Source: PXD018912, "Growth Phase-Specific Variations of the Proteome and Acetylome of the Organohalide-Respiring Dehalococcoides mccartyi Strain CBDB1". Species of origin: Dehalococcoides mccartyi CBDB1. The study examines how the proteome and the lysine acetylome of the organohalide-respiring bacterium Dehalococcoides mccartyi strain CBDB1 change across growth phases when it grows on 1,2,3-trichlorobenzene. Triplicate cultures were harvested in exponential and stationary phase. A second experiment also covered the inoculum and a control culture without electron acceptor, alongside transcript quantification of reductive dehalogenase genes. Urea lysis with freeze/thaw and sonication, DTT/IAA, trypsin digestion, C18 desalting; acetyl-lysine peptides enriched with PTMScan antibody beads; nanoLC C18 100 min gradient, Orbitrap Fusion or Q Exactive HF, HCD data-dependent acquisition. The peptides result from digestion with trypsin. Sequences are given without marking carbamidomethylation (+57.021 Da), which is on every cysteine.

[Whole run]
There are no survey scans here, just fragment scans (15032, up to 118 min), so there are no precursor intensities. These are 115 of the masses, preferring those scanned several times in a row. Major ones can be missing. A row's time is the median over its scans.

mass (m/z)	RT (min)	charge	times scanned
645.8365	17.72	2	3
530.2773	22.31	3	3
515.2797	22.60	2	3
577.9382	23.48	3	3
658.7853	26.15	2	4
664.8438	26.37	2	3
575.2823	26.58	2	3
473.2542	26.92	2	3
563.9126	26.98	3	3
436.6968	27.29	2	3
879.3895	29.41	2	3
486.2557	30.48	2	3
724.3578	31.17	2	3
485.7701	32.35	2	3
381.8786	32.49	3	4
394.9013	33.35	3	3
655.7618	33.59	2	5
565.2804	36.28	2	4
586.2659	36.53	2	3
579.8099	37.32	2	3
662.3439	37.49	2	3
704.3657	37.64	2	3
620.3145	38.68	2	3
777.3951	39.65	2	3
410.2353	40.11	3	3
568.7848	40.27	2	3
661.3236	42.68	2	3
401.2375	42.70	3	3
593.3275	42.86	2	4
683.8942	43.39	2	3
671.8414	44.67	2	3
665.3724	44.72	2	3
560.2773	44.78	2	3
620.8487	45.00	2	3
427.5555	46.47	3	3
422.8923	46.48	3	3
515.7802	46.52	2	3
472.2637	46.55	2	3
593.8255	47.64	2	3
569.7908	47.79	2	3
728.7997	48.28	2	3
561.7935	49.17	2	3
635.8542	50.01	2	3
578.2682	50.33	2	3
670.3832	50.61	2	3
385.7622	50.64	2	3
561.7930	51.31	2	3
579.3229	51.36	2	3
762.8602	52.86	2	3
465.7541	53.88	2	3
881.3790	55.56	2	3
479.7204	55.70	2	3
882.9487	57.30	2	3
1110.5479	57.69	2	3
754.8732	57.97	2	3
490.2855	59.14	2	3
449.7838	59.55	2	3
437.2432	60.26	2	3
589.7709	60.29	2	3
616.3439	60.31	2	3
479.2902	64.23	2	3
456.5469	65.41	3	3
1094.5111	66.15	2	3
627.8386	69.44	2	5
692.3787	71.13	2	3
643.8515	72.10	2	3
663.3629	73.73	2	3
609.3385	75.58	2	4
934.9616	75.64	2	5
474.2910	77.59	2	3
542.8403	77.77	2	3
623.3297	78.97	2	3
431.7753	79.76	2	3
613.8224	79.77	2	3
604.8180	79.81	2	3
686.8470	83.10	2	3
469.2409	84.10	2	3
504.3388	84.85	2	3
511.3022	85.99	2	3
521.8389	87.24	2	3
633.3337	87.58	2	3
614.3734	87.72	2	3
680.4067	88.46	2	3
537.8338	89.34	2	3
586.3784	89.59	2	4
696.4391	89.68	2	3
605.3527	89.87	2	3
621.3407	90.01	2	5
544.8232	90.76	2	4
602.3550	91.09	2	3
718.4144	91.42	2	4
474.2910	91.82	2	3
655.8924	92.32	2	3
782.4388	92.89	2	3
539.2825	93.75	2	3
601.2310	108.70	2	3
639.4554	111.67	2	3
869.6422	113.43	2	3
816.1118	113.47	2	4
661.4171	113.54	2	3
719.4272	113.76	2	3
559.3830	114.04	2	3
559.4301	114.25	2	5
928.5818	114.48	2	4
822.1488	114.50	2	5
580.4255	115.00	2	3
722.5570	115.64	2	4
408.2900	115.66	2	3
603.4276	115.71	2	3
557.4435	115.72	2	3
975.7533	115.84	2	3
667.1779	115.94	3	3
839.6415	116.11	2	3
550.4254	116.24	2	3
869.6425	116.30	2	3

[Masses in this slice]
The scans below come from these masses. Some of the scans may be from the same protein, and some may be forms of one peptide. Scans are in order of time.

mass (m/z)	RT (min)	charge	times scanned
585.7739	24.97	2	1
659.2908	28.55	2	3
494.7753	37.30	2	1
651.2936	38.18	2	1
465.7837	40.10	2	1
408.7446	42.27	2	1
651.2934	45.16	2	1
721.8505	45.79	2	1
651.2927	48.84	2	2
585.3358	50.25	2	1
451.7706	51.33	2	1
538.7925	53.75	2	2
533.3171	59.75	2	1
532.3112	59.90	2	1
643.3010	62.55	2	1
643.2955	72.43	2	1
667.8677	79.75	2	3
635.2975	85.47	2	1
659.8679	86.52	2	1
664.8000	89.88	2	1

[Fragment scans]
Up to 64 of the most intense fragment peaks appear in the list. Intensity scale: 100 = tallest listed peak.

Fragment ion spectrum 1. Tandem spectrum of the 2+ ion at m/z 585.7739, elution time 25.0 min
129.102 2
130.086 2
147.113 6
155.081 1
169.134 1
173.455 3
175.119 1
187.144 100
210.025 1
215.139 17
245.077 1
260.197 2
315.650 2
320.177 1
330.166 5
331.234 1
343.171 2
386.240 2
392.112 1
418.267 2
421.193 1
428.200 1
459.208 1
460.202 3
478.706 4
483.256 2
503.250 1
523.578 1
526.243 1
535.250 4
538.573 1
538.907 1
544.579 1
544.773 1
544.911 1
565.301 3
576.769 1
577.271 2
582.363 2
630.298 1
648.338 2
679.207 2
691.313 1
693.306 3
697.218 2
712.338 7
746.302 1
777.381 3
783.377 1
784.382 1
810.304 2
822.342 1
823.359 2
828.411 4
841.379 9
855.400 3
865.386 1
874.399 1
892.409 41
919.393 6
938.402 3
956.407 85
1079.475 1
Fragment annotation: 147.113 y1+ +K, 260.197 y2+ +I, 331.234 y3+ +A, 418.267 y4+ +S, 565.301 y5+ +M(ox), 712.338 y6+ +M(ox), 841.379 y7+ +E, 421.193 y7++, 956.407 y8+ +D, 478.706 y8++, 535.250 y9++ +I, 215.139 b2+ +TI, 330.166 b3+ +D, 459.208 b4+ +E, 129.102 y1-H2O+, 130.086 y1-NH3+, 648.338 y6-CH4SO+, 777.381 y7-CH4SO+, 892.409 y8-CH4SO+, 938.402 y8-H2O+, 503.250 y9-CH4SO++, 526.243 y9-H2O++, 187.144 a2+, 576.769 p-H2O++, 245.077 int(DE), 392.112 int(DEM(ox)), 577.271 p-H2O++ iso1
Proposed peptide: TIDEM(ox)M(ox)SAIK
Confidence: 0.99
Not ruled out: nothing close
Protein: Large ribosomal subunit protein bL12 (rplL, Q3ZXY0)

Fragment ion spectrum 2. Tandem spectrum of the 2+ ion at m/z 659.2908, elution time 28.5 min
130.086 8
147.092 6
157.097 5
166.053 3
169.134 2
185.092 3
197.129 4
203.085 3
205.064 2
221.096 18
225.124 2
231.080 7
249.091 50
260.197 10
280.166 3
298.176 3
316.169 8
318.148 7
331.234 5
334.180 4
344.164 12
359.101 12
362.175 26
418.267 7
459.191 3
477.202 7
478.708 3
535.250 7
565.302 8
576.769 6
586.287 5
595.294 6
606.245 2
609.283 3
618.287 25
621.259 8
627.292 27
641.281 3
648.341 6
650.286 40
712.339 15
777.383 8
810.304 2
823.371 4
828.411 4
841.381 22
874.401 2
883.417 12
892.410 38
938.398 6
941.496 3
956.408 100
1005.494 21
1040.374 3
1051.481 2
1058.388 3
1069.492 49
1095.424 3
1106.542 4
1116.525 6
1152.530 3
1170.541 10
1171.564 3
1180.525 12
Relative to scan 1, the neutral mass is about 147.03 Da heavier. Recurring here: that scan's y2+, y3+, y4+, y6+, y7+, y8+, y8++ and y9++. Moved by the same mass: scan 1's b2+ to 362.175 (b3+ here), b3+ to 477.202 (b4+ here), b4+ to 606.245 (b5+ here).
Fragment annotation: 260.197 y2+ +IK, 331.234 y3+ +A, 418.267 y4+ +S, 712.339 y6+ +MM(diox), 841.381 y7+ +E, 956.408 y8+ +D, 478.708 y8++, 1069.492 y9+ +I, 535.250 y9++, 1170.541 y10+ +T, 249.091 b2+ +M(ox)T, 362.175 b3+ +I, 477.202 b4+ +D, 606.245 b5+ +E, 1058.388 b9+, 130.086 y1-NH3+, 823.371 y7-H2O+, 938.398 y8-H2O+, 1051.481 y9-H2O+, 1152.530 y10-H2O+, 576.769 y10-H2O++, 185.092 b2-CH4SO+, 231.080 b2-H2O+, 298.176 b3-CH4SO+, 344.164 b3-H2O+, 459.191 b4-H2O+, 1040.374 b9-H2O+, 221.096 a2+, 334.180 a3+, 627.292 p-CH4SO++, 650.286 p-H2O++
Proposed peptide: M(ox)TIDEMM(diox)SAIK
Confidence: 0.50
Not ruled out: M(ox)TIDEM(diox)MSAIK, probability 0.40
Protein: Large ribosomal subunit protein bL12 (rplL, Q3ZXY0)

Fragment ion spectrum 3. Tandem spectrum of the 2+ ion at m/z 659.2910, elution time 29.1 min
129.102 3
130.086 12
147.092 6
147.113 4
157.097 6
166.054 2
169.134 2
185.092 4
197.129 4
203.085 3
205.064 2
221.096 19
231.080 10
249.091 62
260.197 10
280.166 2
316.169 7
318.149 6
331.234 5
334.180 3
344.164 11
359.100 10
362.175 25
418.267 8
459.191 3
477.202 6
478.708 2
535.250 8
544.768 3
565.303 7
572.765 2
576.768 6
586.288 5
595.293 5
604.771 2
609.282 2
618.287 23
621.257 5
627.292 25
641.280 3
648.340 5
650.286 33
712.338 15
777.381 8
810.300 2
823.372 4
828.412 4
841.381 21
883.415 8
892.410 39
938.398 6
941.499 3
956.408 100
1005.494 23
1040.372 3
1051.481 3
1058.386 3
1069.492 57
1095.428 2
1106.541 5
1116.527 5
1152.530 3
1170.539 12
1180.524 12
Relative to scan 1, this peptide measures about 147.03 Da heavier. Recurring here: scan 1's y2+, y3+, y4+, y6+, y7+, y8+, y8++ and y9++. Moved by the same mass: scan 1's b2+ to 362.175 (b3+ here), b3+ to 477.202 (b4+ here).
Fragment annotation: 147.113 y1+ +K, 260.197 y2+ +I, 331.234 y3+ +A, 418.267 y4+ +S, 712.338 y6+ +MM(diox), 841.381 y7+ +E, 956.408 y8+ +D, 478.708 y8++, 1069.492 y9+ +I, 535.250 y9++, 1170.539 y10+ +T, 249.091 b2+ +M(ox)T, 362.175 b3+ +I, 477.202 b4+ +D, 1058.386 b9+, 129.102 y1-H2O+, 130.086 y1-NH3+, 823.372 y7-H2O+, 938.398 y8-H2O+, 1051.481 y9-H2O+, 1152.530 y10-H2O+, 576.768 y10-H2O++, 185.092 b2-CH4SO+, 231.080 b2-H2O+, 344.164 b3-H2O+, 459.191 b4-H2O+, 1040.372 b9-H2O+, 221.096 a2+, 334.180 a3+, 627.292 p-CH4SO++, 650.286 p-H2O++
Proposed peptide: M(ox)TIDEMM(diox)SAIK
Confidence: 0.50
Not ruled out: M(ox)TIDEM(diox)MSAIK, probability 0.40
Protein: Large ribosomal subunit protein bL12 (rplL, Q3ZXY0)

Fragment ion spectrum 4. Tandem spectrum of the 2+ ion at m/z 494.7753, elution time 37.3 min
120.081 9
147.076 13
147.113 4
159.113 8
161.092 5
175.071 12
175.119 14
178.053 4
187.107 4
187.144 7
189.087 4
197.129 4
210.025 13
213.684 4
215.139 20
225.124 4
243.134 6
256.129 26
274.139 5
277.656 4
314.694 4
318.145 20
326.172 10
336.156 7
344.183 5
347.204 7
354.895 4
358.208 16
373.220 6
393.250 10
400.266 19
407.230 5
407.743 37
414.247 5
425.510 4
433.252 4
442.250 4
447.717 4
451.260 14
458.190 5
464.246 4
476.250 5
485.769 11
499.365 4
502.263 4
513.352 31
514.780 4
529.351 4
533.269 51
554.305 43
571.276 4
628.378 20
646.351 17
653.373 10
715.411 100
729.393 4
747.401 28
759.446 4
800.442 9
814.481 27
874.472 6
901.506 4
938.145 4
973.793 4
Fragment annotation: none
Proposed peptide: none found

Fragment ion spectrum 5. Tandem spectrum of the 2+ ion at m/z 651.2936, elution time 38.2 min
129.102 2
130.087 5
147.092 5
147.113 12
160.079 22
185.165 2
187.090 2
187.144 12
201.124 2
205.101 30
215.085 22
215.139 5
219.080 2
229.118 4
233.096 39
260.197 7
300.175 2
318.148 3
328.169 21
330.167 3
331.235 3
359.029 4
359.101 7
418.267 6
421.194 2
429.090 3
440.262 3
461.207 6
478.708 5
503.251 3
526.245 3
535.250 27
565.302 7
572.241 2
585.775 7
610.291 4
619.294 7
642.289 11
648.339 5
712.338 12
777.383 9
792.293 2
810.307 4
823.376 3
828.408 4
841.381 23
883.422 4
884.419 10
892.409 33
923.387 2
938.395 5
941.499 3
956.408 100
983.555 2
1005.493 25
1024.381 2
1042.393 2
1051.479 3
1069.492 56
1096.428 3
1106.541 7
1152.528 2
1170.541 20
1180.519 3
Compared with scan 1, this peptide measures about 131.04 Da heavier. Shared peaks include scan 1's y4+, y5+, y6+, y7+, y7++, y8+, y8++ and y9++. Moved by the same mass: scan 1's b3+ to 461.207 (b4+ here).
Fragment annotation: 147.113 y1+ +K, 260.197 y2+ +I, 331.235 y3+ +A, 418.267 y4+ +S, 565.302 y5+ +M(ox), 712.338 y6+ +M(ox), 841.381 y7+ +E, 421.194 y7++, 956.408 y8+ +D, 478.708 y8++, 1069.492 y9+ +I, 535.250 y9++, 1170.541 y10+ +T, 585.775 y10++, 233.096 b2+ +MT, 461.207 b4+ +ID, 1042.393 b9+, 129.102 y1-H2O+, 130.087 y1-NH3+, 648.339 y6-CH4SO+, 777.383 y7-CH4SO+, 823.376 y7-H2O+, 892.409 y8-CH4SO+, 938.395 y8-H2O+, 1005.493 y9-CH4SO+, 1051.479 y9-H2O+, 503.251 y9-CH4SO++, 526.245 y9-H2O++, 1106.541 y10-CH4SO+, 1152.528 y10-H2O+, 215.085 b2-H2O+, 328.169 b3-H2O+, 572.241 b5-H2O+, 1024.381 b9-H2O+, 205.101 a2+, 619.294 p-CH4SO++, 642.289 p-H2O++, 187.144 int(TI-CO), 201.124 int(ID-CO), 215.139 int(TI), 229.118 int(ID), 330.167 int(TID)
Proposed peptide: MTIDEM(ox)M(ox)SAIK
Confidence: 0.99
Not ruled out: nothing close
Protein: Large ribosomal subunit protein bL12 (rplL, Q3ZXY0)

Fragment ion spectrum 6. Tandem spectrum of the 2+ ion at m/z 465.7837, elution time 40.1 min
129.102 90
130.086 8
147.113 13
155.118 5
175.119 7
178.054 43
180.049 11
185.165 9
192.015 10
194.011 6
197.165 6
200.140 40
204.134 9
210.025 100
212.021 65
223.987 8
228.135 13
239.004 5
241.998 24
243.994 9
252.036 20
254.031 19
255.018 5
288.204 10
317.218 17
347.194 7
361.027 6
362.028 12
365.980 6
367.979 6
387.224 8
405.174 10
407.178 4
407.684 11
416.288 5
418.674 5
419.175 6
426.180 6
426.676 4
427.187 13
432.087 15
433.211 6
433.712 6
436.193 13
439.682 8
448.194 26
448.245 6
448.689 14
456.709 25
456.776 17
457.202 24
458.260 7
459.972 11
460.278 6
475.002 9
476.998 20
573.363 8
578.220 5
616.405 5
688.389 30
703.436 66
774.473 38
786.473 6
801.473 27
Fragment annotation: 147.113 y1+ +K, 347.194 y3+ +AE, 460.278 y4+ +L, 573.363 y5+ +L, 688.389 y6+ +D, 801.473 y7+ +I, 129.102 y1-H2O+, 130.086 y1-NH3+, 456.776 p-NH3++
Proposed peptide: KIDLLAEK as its M+1 isotope
Confidence: 0.90
Not ruled out: nothing close
Protein: Phosphoribosylformylglycinamidine synthase subunit PurL (purL, A0A916KLS6)

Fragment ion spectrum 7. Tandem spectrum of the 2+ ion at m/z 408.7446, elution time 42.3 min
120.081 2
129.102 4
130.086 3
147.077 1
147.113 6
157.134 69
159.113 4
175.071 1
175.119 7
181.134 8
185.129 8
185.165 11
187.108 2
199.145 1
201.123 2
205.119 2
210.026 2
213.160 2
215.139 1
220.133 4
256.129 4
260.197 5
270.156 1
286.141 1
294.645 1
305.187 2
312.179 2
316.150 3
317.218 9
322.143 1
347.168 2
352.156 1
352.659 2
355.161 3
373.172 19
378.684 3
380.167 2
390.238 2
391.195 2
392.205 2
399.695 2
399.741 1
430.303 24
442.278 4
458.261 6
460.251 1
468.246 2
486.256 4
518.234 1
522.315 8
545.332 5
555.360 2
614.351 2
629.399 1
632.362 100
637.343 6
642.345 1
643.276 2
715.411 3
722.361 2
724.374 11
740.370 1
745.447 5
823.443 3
Fragment annotation: 147.113 y1+ +K, 260.197 y2+ +I, 317.218 y3+ +G, 430.303 y4+ +L, 545.332 y5+ +D, 632.362 y6+ +S, 745.447 y7+ +I, 185.129 b2+ +AI, 129.102 y1-H2O+, 130.086 y1-NH3+, 614.351 y6-H2O+, 157.134 a2+, 399.741 p-H2O++, 201.123 int(IS), 286.141 int(DLG), 316.150 int(ISD), 373.172 int(SDLG)
Proposed peptide: AISDLGIK
Confidence: 0.99
Not ruled out: nothing close
Protein: Phosphoribosylformylglycinamidine synthase subunit PurL (purL, A0A916KLS6)

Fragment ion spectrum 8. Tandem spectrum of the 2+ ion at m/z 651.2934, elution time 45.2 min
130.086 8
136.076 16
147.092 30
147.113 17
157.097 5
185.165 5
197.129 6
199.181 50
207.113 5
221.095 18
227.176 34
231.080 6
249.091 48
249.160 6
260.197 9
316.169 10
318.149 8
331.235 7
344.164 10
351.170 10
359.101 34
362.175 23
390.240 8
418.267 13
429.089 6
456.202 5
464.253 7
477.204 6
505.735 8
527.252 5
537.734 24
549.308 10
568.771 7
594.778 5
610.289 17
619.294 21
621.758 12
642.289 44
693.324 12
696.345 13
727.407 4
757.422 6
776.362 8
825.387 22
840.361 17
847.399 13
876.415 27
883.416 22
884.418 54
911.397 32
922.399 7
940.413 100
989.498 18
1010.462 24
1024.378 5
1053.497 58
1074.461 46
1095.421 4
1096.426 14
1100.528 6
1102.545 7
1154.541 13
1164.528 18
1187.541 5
Same precursor as scan 5, but 7 min later. A modification may sit on another residue here, which would move the fragments between the two sites. Recurring here: that scan's y1+, y2+, y3+ and y4+.
Fragment annotation: 147.113 y1+ +K, 260.197 y2+ +I, 331.235 y3+ +A, 418.267 y4+ +S, 549.308 y5+ +M, 696.345 y6+ +M(ox), 825.387 y7+ +E, 940.413 y8+ +D, 1053.497 y9+ +I, 527.252 y9++, 1154.541 y10+ +T, 249.091 b2+ +M(ox)T, 362.175 b3+ +I, 477.204 b4+ +D, 130.086 y1-NH3+, 876.415 y8-CH4SO+, 922.399 y8-H2O+, 989.498 y9-CH4SO+, 568.771 y10-H2O++, 231.080 b2-H2O+, 344.164 b3-H2O+, 1024.378 b9-H2O+, 221.095 a2+, 619.294 p-CH4SO++, 642.289 p-H2O++
Proposed peptide: M(ox)TIDEM(ox)MSAIK
Confidence: 0.95
Not ruled out: M(ox)TIDEMM(ox)SAIK, probability 0.05
Protein: Large ribosomal subunit protein bL12 (rplL, Q3ZXY0)

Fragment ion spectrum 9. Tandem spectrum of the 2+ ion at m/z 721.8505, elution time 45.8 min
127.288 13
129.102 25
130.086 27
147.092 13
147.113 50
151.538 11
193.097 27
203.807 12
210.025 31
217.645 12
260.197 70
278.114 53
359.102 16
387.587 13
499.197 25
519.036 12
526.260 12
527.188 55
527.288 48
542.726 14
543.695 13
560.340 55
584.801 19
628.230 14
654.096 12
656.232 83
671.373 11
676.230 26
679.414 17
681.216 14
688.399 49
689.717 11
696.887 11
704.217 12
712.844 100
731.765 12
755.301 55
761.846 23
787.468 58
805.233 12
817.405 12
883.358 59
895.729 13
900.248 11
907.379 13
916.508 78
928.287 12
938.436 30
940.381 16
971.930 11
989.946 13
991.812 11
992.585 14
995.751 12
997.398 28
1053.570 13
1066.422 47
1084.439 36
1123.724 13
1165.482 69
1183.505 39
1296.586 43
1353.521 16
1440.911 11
Fragment annotation: 147.113 y1+ +K, 260.197 y2+ +L, 560.340 y6+, 688.399 y7+ +Q, 787.468 y8+ +V, 916.508 y9+ +E, 1053.570 y10+ +H, 527.288 y10++, 584.801 y11++ +D, 527.188 b4+, 656.232 b5+ +E, 755.301 b6+ +V, 883.358 b7+ +Q, 940.381 b8+ +G, 997.398 b9+ +G, 1084.439 b10+ +S, 542.726 b10++, 1183.505 b11+ +V, 1296.586 b12+ +L, 129.102 y1-H2O+, 130.086 y1-NH3+, 671.373 y7-NH3+, 1066.422 b10-H2O+, 1165.482 b11-H2O+, 499.197 a4+, 712.844 p-H2O++
Proposed peptide: (pyro)-QYDHEVQGGSVLK
Confidence: 0.99
Not ruled out: nothing close
Protein: Phosphoribosylformylglycinamidine synthase subunit PurL (purL, A0A916KLS6)

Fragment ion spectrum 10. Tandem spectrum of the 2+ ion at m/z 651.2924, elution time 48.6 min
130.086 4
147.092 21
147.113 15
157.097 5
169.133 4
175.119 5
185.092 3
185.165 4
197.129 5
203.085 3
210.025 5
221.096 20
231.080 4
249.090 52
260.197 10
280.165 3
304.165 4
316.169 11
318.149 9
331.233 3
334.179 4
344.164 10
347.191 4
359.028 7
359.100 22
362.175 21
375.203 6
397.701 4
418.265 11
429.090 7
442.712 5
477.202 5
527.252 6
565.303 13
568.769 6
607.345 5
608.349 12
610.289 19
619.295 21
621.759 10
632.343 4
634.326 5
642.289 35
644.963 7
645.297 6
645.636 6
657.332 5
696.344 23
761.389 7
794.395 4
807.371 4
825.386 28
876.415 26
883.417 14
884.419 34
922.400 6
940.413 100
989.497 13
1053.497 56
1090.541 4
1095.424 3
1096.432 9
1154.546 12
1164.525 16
The same precursor as scan 8, but 3 min later. A modification may sit on another residue here, which would move the fragments between the two sites. Recurring here: scan 8's y3+, y4+, y6+, y7+, y8+, y9+, y9++ and y10+.
Fragment annotation: 147.113 y1+ +K, 260.197 y2+ +I, 331.233 y3+ +A, 418.265 y4+ +S, 565.303 y5+ +M(ox), 696.344 y6+ +M, 825.386 y7+ +E, 940.413 y8+ +D, 1053.497 y9+ +I, 527.252 y9++, 1154.546 y10+ +T, 249.090 b2+ +M(ox)T, 362.175 b3+ +I, 477.202 b4+ +D, 130.086 y1-NH3+, 632.343 y6-CH4SO+, 761.389 y7-CH4SO+, 807.371 y7-H2O+, 876.415 y8-CH4SO+, 922.400 y8-H2O+, 989.497 y9-CH4SO+, 1090.541 y10-CH4SO+, 568.769 y10-H2O++, 185.092 b2-CH4SO+, 231.080 b2-H2O+, 344.164 b3-H2O+, 221.096 a2+, 334.179 a3+, 619.295 p-CH4SO++, 642.289 p-H2O++
Proposed peptide: M(ox)TIDEMM(ox)SAIK
Confidence: 0.95
Not ruled out: nothing close
Protein: Large ribosomal subunit protein bL12 (rplL, Q3ZXY0)

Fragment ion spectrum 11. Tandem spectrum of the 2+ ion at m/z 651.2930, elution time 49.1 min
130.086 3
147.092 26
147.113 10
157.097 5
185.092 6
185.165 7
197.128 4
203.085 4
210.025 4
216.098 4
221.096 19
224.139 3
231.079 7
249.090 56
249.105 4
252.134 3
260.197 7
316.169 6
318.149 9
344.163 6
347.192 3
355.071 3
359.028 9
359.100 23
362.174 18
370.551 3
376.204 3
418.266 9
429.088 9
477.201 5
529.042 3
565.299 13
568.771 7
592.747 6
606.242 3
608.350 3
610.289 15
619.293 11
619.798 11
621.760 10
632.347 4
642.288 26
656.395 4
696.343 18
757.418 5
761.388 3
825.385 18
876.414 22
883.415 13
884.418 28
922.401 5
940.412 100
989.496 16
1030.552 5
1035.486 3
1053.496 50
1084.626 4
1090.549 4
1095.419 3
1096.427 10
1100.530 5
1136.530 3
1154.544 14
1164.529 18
Same precursor as scan 8, but 4 min later. A modification may sit on another residue here, which would move the fragments between the two sites. Recurring here: scan 8's y1+, y2+, y4+, y6+, y7+, y8+, y9+ and y10+.
Fragment annotation: 147.113 y1+ +K, 260.197 y2+ +I, 418.266 y4+ +SA, 565.299 y5+ +M(ox), 696.343 y6+ +M, 825.385 y7+ +E, 940.412 y8+ +D, 1053.496 y9+ +I, 1154.544 y10+ +T, 249.090 b2+ +M(ox)T, 362.174 b3+ +I, 477.201 b4+ +D, 606.242 b5+ +E, 130.086 y1-NH3+, 632.347 y6-CH4SO+, 761.388 y7-CH4SO+, 876.414 y8-CH4SO+, 922.401 y8-H2O+, 989.496 y9-CH4SO+, 1035.486 y9-H2O+, 1090.549 y10-CH4SO+, 1136.530 y10-H2O+, 568.771 y10-H2O++, 185.092 b2-CH4SO+, 231.079 b2-H2O+, 344.163 b3-H2O+, 221.096 a2+, 619.293 p-CH4SO++, 642.288 p-H2O++, 619.798 p-CH4SO++ iso1
Proposed peptide: M(ox)TIDEMM(ox)SAIK
Confidence: 0.95
Not ruled out: nothing close
Protein: Large ribosomal subunit protein bL12 (rplL, Q3ZXY0)

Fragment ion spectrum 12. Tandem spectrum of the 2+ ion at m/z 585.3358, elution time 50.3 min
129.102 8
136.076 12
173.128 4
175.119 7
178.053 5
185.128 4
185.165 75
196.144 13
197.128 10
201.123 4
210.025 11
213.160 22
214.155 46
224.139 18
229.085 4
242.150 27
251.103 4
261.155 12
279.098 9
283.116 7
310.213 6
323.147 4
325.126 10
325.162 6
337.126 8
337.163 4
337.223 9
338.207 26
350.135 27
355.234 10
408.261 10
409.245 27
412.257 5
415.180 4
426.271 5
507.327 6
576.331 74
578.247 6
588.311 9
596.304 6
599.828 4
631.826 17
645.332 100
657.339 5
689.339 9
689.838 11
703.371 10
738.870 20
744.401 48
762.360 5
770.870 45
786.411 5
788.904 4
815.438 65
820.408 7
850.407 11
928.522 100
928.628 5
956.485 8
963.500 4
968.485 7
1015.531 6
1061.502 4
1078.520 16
Fragment annotation: 175.119 y1+ +R, 588.311 y5+, 645.332 y6+ +G, 744.401 y7+ +V, 815.438 y8+ +A, 928.522 y9+ +I, 242.150 b2+ +QI, 355.234 b3+ +I, 426.271 b4+ +A, 224.139 b2-H2O+, 337.223 b3-H2O+, 338.207 b3-NH3+, 408.261 b4-H2O+, 409.245 b4-NH3+, 507.327 b5-H2O+, 214.155 a2+, 576.331 p-H2O++, 185.128 int(IA)
Proposed peptide: QIIAVGGNLER
Confidence: 0.99
Not ruled out: nothing close
Protein: Phosphoribosylformylglycinamidine synthase subunit PurL (purL, A0A916KLS6)

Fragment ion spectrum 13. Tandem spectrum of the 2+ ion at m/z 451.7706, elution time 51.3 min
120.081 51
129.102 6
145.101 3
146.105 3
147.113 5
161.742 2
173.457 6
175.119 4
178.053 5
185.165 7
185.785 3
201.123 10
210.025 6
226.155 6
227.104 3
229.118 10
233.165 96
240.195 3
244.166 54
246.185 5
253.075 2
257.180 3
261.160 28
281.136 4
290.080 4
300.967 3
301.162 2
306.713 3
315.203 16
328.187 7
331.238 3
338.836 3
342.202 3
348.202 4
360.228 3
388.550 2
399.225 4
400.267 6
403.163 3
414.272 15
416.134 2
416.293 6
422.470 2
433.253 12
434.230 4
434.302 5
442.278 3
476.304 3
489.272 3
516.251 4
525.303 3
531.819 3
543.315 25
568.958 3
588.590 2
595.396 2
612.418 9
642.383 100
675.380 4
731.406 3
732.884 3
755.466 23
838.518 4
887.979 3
Fragment annotation: 147.113 y1+ +K, 244.166 y2+ +P, 315.203 y3+ +A, 414.272 y4+ +V, 543.315 y5+ +E, 642.383 y6+ +V, 755.466 y7+ +L, 261.160 b2+ +FL, 360.228 b3+ +V, 489.272 b4+ +E, 129.102 y1-H2O+, 226.155 y2-H2O+, 525.303 y5-H2O+, 233.165 a2+, 201.123 int(VE-CO), 229.118 int(VE), 328.187 int(VEV), 342.202 int(LVE), 399.225 int(VEVA), 120.081 imm F
Proposed peptide: FLVEVAPK
Confidence: 0.99
Not ruled out: nothing close
Protein: Phosphoribosylformylglycinamidine synthase subunit PurL (purL, A0A916KLS6)

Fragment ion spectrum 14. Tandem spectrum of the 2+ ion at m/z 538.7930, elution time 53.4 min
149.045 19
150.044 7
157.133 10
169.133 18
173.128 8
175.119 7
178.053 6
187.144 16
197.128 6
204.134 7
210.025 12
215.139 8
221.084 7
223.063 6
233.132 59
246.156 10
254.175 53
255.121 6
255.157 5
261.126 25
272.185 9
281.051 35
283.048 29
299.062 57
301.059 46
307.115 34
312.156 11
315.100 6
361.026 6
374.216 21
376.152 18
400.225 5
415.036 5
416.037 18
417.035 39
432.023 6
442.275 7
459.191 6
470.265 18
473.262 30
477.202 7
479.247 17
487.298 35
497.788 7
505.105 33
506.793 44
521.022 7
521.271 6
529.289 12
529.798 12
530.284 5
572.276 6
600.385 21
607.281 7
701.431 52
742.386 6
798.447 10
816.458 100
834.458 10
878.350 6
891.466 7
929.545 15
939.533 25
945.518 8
Fragment annotation: 175.119 y1+ +R, 246.156 y2+ +A, 374.216 y3+ +Q, 487.298 y4+ +L, 600.385 y5+ +L, 701.431 y6+ +T, 816.458 y7+ +D, 929.545 y8+ +L, 261.126 b2+ +M(ox)L, 376.152 b3+ +D, 477.202 b4+ +T, 798.447 y7-H2O+, 400.225 y7-NH3++, 197.128 b2-CH4SO+, 312.156 b3-CH4SO+, 459.191 b4-H2O+, 572.276 b5-H2O+, 233.132 a2+, 506.793 p-CH4SO++, 530.284 p-NH3++
Proposed peptide: M(ox)LDTLLQAR
Confidence: 0.99
Not ruled out: nothing close
Protein: Phosphoribosylformylglycinamidine synthase subunit PurL (purL, A0A916KLS6)

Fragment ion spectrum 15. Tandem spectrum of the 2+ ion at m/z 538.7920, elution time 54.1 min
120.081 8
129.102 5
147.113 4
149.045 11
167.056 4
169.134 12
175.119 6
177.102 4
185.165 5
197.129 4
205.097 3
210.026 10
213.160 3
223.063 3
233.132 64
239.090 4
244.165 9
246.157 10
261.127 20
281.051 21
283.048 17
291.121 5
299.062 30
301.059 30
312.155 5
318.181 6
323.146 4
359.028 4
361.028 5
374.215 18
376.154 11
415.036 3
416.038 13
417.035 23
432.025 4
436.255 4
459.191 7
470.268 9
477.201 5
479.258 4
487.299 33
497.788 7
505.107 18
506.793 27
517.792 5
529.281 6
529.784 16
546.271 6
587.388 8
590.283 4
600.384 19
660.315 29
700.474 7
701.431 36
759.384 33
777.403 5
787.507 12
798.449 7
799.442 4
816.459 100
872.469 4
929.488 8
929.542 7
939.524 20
Same precursor as scan 14. The peaks in common include scan 14's y1+, y2+, y3+, y4+, y5+, y6+, y7+ and y8+.
Fragment annotation: 175.119 y1+ +R, 246.157 y2+ +A, 374.215 y3+ +Q, 487.299 y4+ +L, 600.384 y5+ +L, 701.431 y6+ +T, 816.459 y7+ +D, 929.542 y8+ +L, 261.127 b2+ +M(ox)L, 376.154 b3+ +D, 477.201 b4+ +T, 590.283 b5+ +L, 470.268 y4-NH3+, 798.449 y7-H2O+, 197.129 b2-CH4SO+, 312.155 b3-CH4SO+, 459.191 b4-H2O+, 233.132 a2+, 506.793 p-CH4SO++, 529.784 p-H2O++
Proposed peptide: M(ox)LDTLLQAR
Confidence: 0.99
Not ruled out: nothing close
Protein: Phosphoribosylformylglycinamidine synthase subunit PurL (purL, A0A916KLS6)

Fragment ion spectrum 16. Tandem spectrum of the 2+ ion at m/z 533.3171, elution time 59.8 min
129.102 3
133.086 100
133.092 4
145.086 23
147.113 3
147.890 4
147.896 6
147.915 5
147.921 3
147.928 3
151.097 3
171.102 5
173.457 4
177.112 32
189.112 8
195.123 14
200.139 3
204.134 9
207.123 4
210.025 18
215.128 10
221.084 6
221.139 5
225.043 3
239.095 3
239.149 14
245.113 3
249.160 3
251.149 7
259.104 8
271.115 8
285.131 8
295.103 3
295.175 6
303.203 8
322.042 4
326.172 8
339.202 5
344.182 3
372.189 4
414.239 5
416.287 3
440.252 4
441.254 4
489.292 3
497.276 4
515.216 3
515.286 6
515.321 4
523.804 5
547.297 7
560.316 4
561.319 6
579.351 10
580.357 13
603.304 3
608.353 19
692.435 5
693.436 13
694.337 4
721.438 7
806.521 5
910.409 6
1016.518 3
Fragment annotation: 147.113 y1+ +K, 204.134 y2+ +G, 303.203 y3+ +V, 416.287 y4+ +I, 579.351 y5+ +Y, 692.435 y6+ +I, 259.104 b3+ +SGN, 372.189 b4+ +L, 129.102 y1-H2O+, 523.804 p-NH3++, 580.357 y5+ iso1, 693.436 y6+ iso1
Proposed peptide: SGNLIYIVGK as its M+2 isotope
Confidence: 0.90
Not ruled out: nothing close
Protein: Phosphoribosylformylglycinamidine synthase subunit PurL (purL, A0A916KLS6)

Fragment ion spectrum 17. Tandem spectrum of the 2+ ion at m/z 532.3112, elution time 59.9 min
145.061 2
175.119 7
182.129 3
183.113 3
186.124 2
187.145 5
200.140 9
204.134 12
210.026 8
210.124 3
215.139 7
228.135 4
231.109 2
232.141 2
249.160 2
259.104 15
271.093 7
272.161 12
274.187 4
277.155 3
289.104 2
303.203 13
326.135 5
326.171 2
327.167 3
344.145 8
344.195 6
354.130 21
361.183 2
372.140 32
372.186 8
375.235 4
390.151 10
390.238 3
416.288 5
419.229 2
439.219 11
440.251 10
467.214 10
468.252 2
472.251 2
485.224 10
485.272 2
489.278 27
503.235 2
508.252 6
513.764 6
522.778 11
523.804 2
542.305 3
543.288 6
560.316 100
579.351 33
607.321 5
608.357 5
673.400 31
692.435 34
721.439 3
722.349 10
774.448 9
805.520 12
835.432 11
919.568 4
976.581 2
Fragment annotation: 204.134 y2+ +GK, 303.203 y3+ +V, 416.288 y4+ +I, 579.351 y5+ +Y, 692.435 y6+ +I, 805.520 y7+ +L, 919.568 y8+ +N, 976.581 y9+ +G, 145.061 b2+ +SG, 259.104 b3+ +N, 372.186 b4+ +L, 485.272 b5+ +I, 186.124 y2-H2O+, 231.109 a3+, 344.195 a4+, 523.804 p-NH3++, 390.238 int(LIY)
Proposed peptide: SGNLIYIVGK
Confidence: 0.99
Not ruled out: nothing close
Protein: Phosphoribosylformylglycinamidine synthase subunit PurL (purL, A0A916KLS6)

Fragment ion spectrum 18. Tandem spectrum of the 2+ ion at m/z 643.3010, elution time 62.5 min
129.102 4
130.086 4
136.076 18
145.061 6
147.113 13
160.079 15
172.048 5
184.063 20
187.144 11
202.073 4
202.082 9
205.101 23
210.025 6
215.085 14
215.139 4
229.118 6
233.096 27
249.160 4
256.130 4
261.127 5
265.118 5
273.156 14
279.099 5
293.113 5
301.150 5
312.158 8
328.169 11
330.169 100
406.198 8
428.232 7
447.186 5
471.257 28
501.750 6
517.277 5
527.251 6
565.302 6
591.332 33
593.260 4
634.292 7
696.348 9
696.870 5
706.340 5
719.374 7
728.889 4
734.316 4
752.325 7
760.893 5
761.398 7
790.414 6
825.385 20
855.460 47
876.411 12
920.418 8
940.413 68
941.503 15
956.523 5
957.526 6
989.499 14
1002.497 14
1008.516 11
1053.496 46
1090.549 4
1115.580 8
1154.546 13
Against scan 10, the neutral mass is about 15.98 Da lighter. Recurring here: scan 10's y1+, y5+, y6+, y7+, y8+, y9+, y9++ and y10+.
Fragment annotation: 147.113 y1+ +K, 565.302 y5+, 696.348 y6+ +M, 825.385 y7+ +E, 940.413 y8+ +D, 1053.496 y9+ +I, 527.251 y9++, 1154.546 y10+ +T, 233.096 b2+ +MT, 129.102 y1-H2O+, 130.086 y1-NH3+, 876.411 y8-CH4SO+, 989.499 y9-CH4SO+, 1090.549 y10-CH4SO+, 215.085 b2-H2O+, 328.169 b3-H2O+, 205.101 a2+, 634.292 p-H2O++, 312.158 int(TID-H2O), 330.169 int(TID)
Proposed peptide: MTIDEMM(ox)SAIK
Confidence: 0.85
Not ruled out: nothing close
Protein: Large ribosomal subunit protein bL12 (rplL, Q3ZXY0)

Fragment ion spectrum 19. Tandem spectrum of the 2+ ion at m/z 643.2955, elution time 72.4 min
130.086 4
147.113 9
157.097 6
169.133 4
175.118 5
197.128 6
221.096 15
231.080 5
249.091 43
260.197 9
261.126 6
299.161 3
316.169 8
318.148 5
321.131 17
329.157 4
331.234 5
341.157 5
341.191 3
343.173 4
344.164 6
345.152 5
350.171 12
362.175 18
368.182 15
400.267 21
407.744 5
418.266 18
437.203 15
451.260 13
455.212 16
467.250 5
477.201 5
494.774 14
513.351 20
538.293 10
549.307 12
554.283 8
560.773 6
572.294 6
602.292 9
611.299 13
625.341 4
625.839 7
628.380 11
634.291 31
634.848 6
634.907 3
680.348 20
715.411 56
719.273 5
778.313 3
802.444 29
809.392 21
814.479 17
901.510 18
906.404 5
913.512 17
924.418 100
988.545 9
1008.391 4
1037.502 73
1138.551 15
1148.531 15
Against scan 10, this peptide measures about 15.99 Da lighter. Shared peaks include that scan's b2+, b3+, b4+, y1+, y2+, y3+ and y4+. Moved by the same mass: that scan's y5+ to 549.307, y6+ to 680.348, y7+ to 809.392, y8+ to 924.418, y9+ to 1037.502.
Fragment annotation: 147.113 y1+ +K, 260.197 y2+ +I, 331.234 y3+ +A, 418.266 y4+ +S, 549.307 y5+ +M, 680.348 y6+ +M, 809.392 y7+ +E, 924.418 y8+ +D, 1037.502 y9+ +I, 1138.551 y10+ +T, 249.091 b2+ +M(ox)T, 362.175 b3+ +I, 477.201 b4+ +D, 130.086 y1-NH3+, 906.404 y8-H2O+, 560.773 y10-H2O++, 231.080 b2-H2O+, 344.164 b3-H2O+, 719.273 b6-H2O+, 1008.391 b9-H2O+, 221.096 a2+, 611.299 p-CH4SO++, 634.291 p-H2O++
Proposed peptide: M(ox)TIDEMMSAIK
Confidence: 0.99
Not ruled out: nothing close
Protein: Large ribosomal subunit protein bL12 (rplL, Q3ZXY0)

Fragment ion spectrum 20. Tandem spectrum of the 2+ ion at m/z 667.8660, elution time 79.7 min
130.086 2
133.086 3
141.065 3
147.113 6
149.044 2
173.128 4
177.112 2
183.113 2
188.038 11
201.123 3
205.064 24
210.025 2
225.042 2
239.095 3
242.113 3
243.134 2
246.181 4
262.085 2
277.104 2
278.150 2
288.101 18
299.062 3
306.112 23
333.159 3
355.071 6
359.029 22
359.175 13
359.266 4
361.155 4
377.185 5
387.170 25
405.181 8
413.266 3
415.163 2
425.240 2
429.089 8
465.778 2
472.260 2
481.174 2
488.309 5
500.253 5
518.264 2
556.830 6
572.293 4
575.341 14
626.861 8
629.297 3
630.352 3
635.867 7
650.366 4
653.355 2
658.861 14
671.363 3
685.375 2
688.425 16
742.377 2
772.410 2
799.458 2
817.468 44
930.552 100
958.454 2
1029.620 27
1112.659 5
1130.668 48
Fragment annotation: 147.113 y1+ +K, 246.181 y2+ +V, 359.266 y3+ +L, 488.309 y4+ +E, 575.341 y5+ +S, 688.425 y6+ +L, 817.468 y7+ +E, 930.552 y8+ +I, 465.778 y8++, 1029.620 y9+ +V, 1130.668 y10+ +T, 205.064 b2+ +GM(ox), 306.112 b3+ +T, 405.181 b4+ +V, 518.264 b5+ +I, 130.086 y1-NH3+, 799.458 y7-H2O+, 1112.659 y10-H2O+, 556.830 y10-H2O++, 630.352 y11-H2O++, 141.065 b2-CH4SO+, 242.113 b3-CH4SO+, 288.101 b3-H2O+, 387.170 b4-H2O+, 500.253 b5-H2O+, 629.297 b6-H2O+, 742.377 b7-H2O+, 958.454 b9-H2O+, 377.185 a4+, 635.867 p-CH4SO++, 658.861 p-H2O++, 173.128 int(TV-CO), 183.113 int(TV-H2O), 201.123 int(TV), 243.134 int(IE)
Proposed peptide: GM(ox)TVIELSELVK
Confidence: 0.99
Not ruled out: nothing close
Protein: Large ribosomal subunit protein bL12 (rplL, Q3ZXY0)

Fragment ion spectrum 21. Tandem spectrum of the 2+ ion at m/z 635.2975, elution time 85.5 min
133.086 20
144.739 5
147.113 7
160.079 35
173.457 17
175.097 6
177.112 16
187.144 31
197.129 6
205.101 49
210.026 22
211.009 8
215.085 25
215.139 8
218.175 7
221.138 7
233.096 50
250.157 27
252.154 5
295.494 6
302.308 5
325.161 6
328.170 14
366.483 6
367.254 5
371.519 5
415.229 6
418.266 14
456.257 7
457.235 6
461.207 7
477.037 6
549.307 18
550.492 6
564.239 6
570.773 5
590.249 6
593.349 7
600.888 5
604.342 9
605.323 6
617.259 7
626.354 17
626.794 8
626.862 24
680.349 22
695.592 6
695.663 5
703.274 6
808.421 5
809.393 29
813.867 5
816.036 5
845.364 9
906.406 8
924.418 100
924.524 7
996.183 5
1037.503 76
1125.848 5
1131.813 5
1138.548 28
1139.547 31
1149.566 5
Against scan 19, this peptide measures about 16.00 Da lighter. The peaks in common include scan 19's y1+, y4+, y5+, y6+, y7+, y8+, y9+ and y10+. Moved by the same mass: scan 19's b2+ to 233.096, b4+ to 461.207.
Fragment annotation: 147.113 y1+ +K, 418.266 y4+ +SAI, 549.307 y5+ +M, 680.349 y6+ +M, 809.393 y7+ +E, 924.418 y8+ +D, 1037.503 y9+ +I, 1138.548 y10+ +T, 233.096 b2+ +MT, 461.207 b4+ +ID, 590.249 b5+ +E, 906.406 y8-H2O+, 215.085 b2-H2O+, 328.170 b3-H2O+, 703.274 b6-H2O+, 205.101 a2+, 187.144 int(TI-CO), 197.129 int(TI-H2O), 215.139 int(TI), 1139.547 y10+ iso1
Proposed peptide: MTIDEMMSAIK
Confidence: 0.99
Not ruled out: nothing close
Protein: Large ribosomal subunit protein bL12 (rplL, Q3ZXY0)

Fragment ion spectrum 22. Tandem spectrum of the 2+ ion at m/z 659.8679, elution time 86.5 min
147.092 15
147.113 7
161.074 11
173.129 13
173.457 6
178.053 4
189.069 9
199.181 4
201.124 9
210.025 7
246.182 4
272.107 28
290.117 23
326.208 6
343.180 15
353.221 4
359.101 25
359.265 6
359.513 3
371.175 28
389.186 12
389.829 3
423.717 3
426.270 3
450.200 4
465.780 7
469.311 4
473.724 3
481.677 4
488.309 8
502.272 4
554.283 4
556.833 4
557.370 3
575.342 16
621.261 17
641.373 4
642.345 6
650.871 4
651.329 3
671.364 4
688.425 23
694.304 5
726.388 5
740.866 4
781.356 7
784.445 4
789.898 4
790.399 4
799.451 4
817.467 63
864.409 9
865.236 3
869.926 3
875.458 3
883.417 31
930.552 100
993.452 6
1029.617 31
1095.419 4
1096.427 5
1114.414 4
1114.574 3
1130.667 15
Relative to scan 20, this peptide measures about 16.00 Da lighter. Recurring here: that scan's y4+, y5+, y6+, y7+, y8+, y8++, y9+ and y10+. Moved by the same mass: scan 20's b2+ to 189.069, b3+ to 290.117, b4+ to 389.186, b5+ to 502.272.
Fragment annotation: 147.113 y1+ +K, 246.182 y2+ +V, 359.265 y3+ +L, 488.309 y4+ +E, 575.342 y5+ +S, 688.425 y6+ +L, 817.467 y7+ +E, 930.552 y8+ +I, 465.780 y8++, 1029.617 y9+ +V, 1130.667 y10+ +T, 189.069 b2+ +GM, 290.117 b3+ +T, 389.186 b4+ +V, 502.272 b5+ +I, 799.451 y7-H2O+, 556.833 y10-H2O++, 272.107 b3-H2O+, 371.175 b4-H2O+, 726.388 b7-H2O+, 161.074 a2+, 173.129 int(TV-CO), 201.124 int(TV)
Proposed peptide: GMTVIELSELVK
Confidence: 0.99
Not ruled out: nothing close
Protein: Large ribosomal subunit protein bL12 (rplL, Q3ZXY0)

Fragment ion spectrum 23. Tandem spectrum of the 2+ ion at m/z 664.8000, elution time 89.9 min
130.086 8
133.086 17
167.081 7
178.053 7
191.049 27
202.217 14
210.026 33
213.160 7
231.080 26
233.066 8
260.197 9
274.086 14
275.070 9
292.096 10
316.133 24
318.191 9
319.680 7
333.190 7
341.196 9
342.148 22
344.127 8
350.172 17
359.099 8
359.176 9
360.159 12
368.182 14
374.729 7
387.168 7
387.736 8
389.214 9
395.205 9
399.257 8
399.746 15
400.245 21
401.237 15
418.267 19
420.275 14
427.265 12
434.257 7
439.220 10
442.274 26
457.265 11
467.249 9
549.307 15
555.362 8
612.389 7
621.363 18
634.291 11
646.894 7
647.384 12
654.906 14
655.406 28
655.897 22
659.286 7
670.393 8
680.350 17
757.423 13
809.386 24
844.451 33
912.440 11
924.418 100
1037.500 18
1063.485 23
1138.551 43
Compared with scan 8, the neutral mass is about 27.01 Da heavier. The peaks in common include scan 8's y2+, y4+ and y5+.
Fragment annotation: 260.197 y2+ +IK, 418.267 y4+ +SA, 549.307 y5+ +M, 680.350 y6+ +M, 809.386 y7+ +E, 924.418 y8+ +D, 1037.500 y9+ +I, 1138.551 y10+ +T, 191.049 b1+ +(carb)-M(ox), 292.096 b2+ +T, 130.086 y1-NH3+, 401.237 y4-NH3+, 274.086 b2-H2O+, 387.168 b3-H2O+
Proposed peptide: (carb)-M(ox)TIDEMMSAIK
Confidence: 0.90
Not ruled out: nothing close
Protein: Large ribosomal subunit protein bL12 (rplL, Q3ZXY0)

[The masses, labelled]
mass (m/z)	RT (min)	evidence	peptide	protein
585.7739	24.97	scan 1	TIDEM(ox)M(ox)SAIK	rplL
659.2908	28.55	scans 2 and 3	M(ox)TIDEMM(diox)SAIK (site uncertain)	rplL
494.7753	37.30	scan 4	unknown	-
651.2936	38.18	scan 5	MTIDEM(ox)M(ox)SAIK	rplL
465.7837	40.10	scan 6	KIDLLAEK as its M+1 isotope	purL
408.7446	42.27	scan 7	AISDLGIK	purL
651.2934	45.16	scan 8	M(ox)TIDEM(ox)MSAIK (site uncertain)	rplL
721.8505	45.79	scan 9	(pyro)-QYDHEVQGGSVLK	purL
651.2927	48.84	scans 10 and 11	M(ox)TIDEMM(ox)SAIK	rplL
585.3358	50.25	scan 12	QIIAVGGNLER	purL
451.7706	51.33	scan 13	FLVEVAPK	purL
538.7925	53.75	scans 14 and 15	M(ox)LDTLLQAR	purL
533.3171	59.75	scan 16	SGNLIYIVGK as its M+2 isotope	purL
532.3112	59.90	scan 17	SGNLIYIVGK	purL
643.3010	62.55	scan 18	MTIDEMM(ox)SAIK	rplL
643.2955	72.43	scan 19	M(ox)TIDEMMSAIK	rplL
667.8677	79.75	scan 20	GM(ox)TVIELSELVK	rplL
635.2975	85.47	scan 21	MTIDEMMSAIK	rplL
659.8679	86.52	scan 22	GMTVIELSELVK	rplL
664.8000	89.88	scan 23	(carb)-M(ox)TIDEMMSAIK	rplL

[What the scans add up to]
- Scans 1, 2, 3, 5, 8, 10, 11, 18, 19, 20, 21, 22 and 23: 3 peptides of Large ribosomal subunit protein bL12 (rplL, Q3ZXY0). These scans cover residues 1-23 of its 123 residues.
- Scans 6, 7, 9, 12, 13, 14, 15, 16 and 17: 7 peptides of Phosphoribosylformylglycinamidine synthase subunit PurL (purL, A0A916KLS6). These scans cover residues 104-111, 169-176, 453-461, 621-633, 688-698, 783-792 and 891-898 of its 953 residues.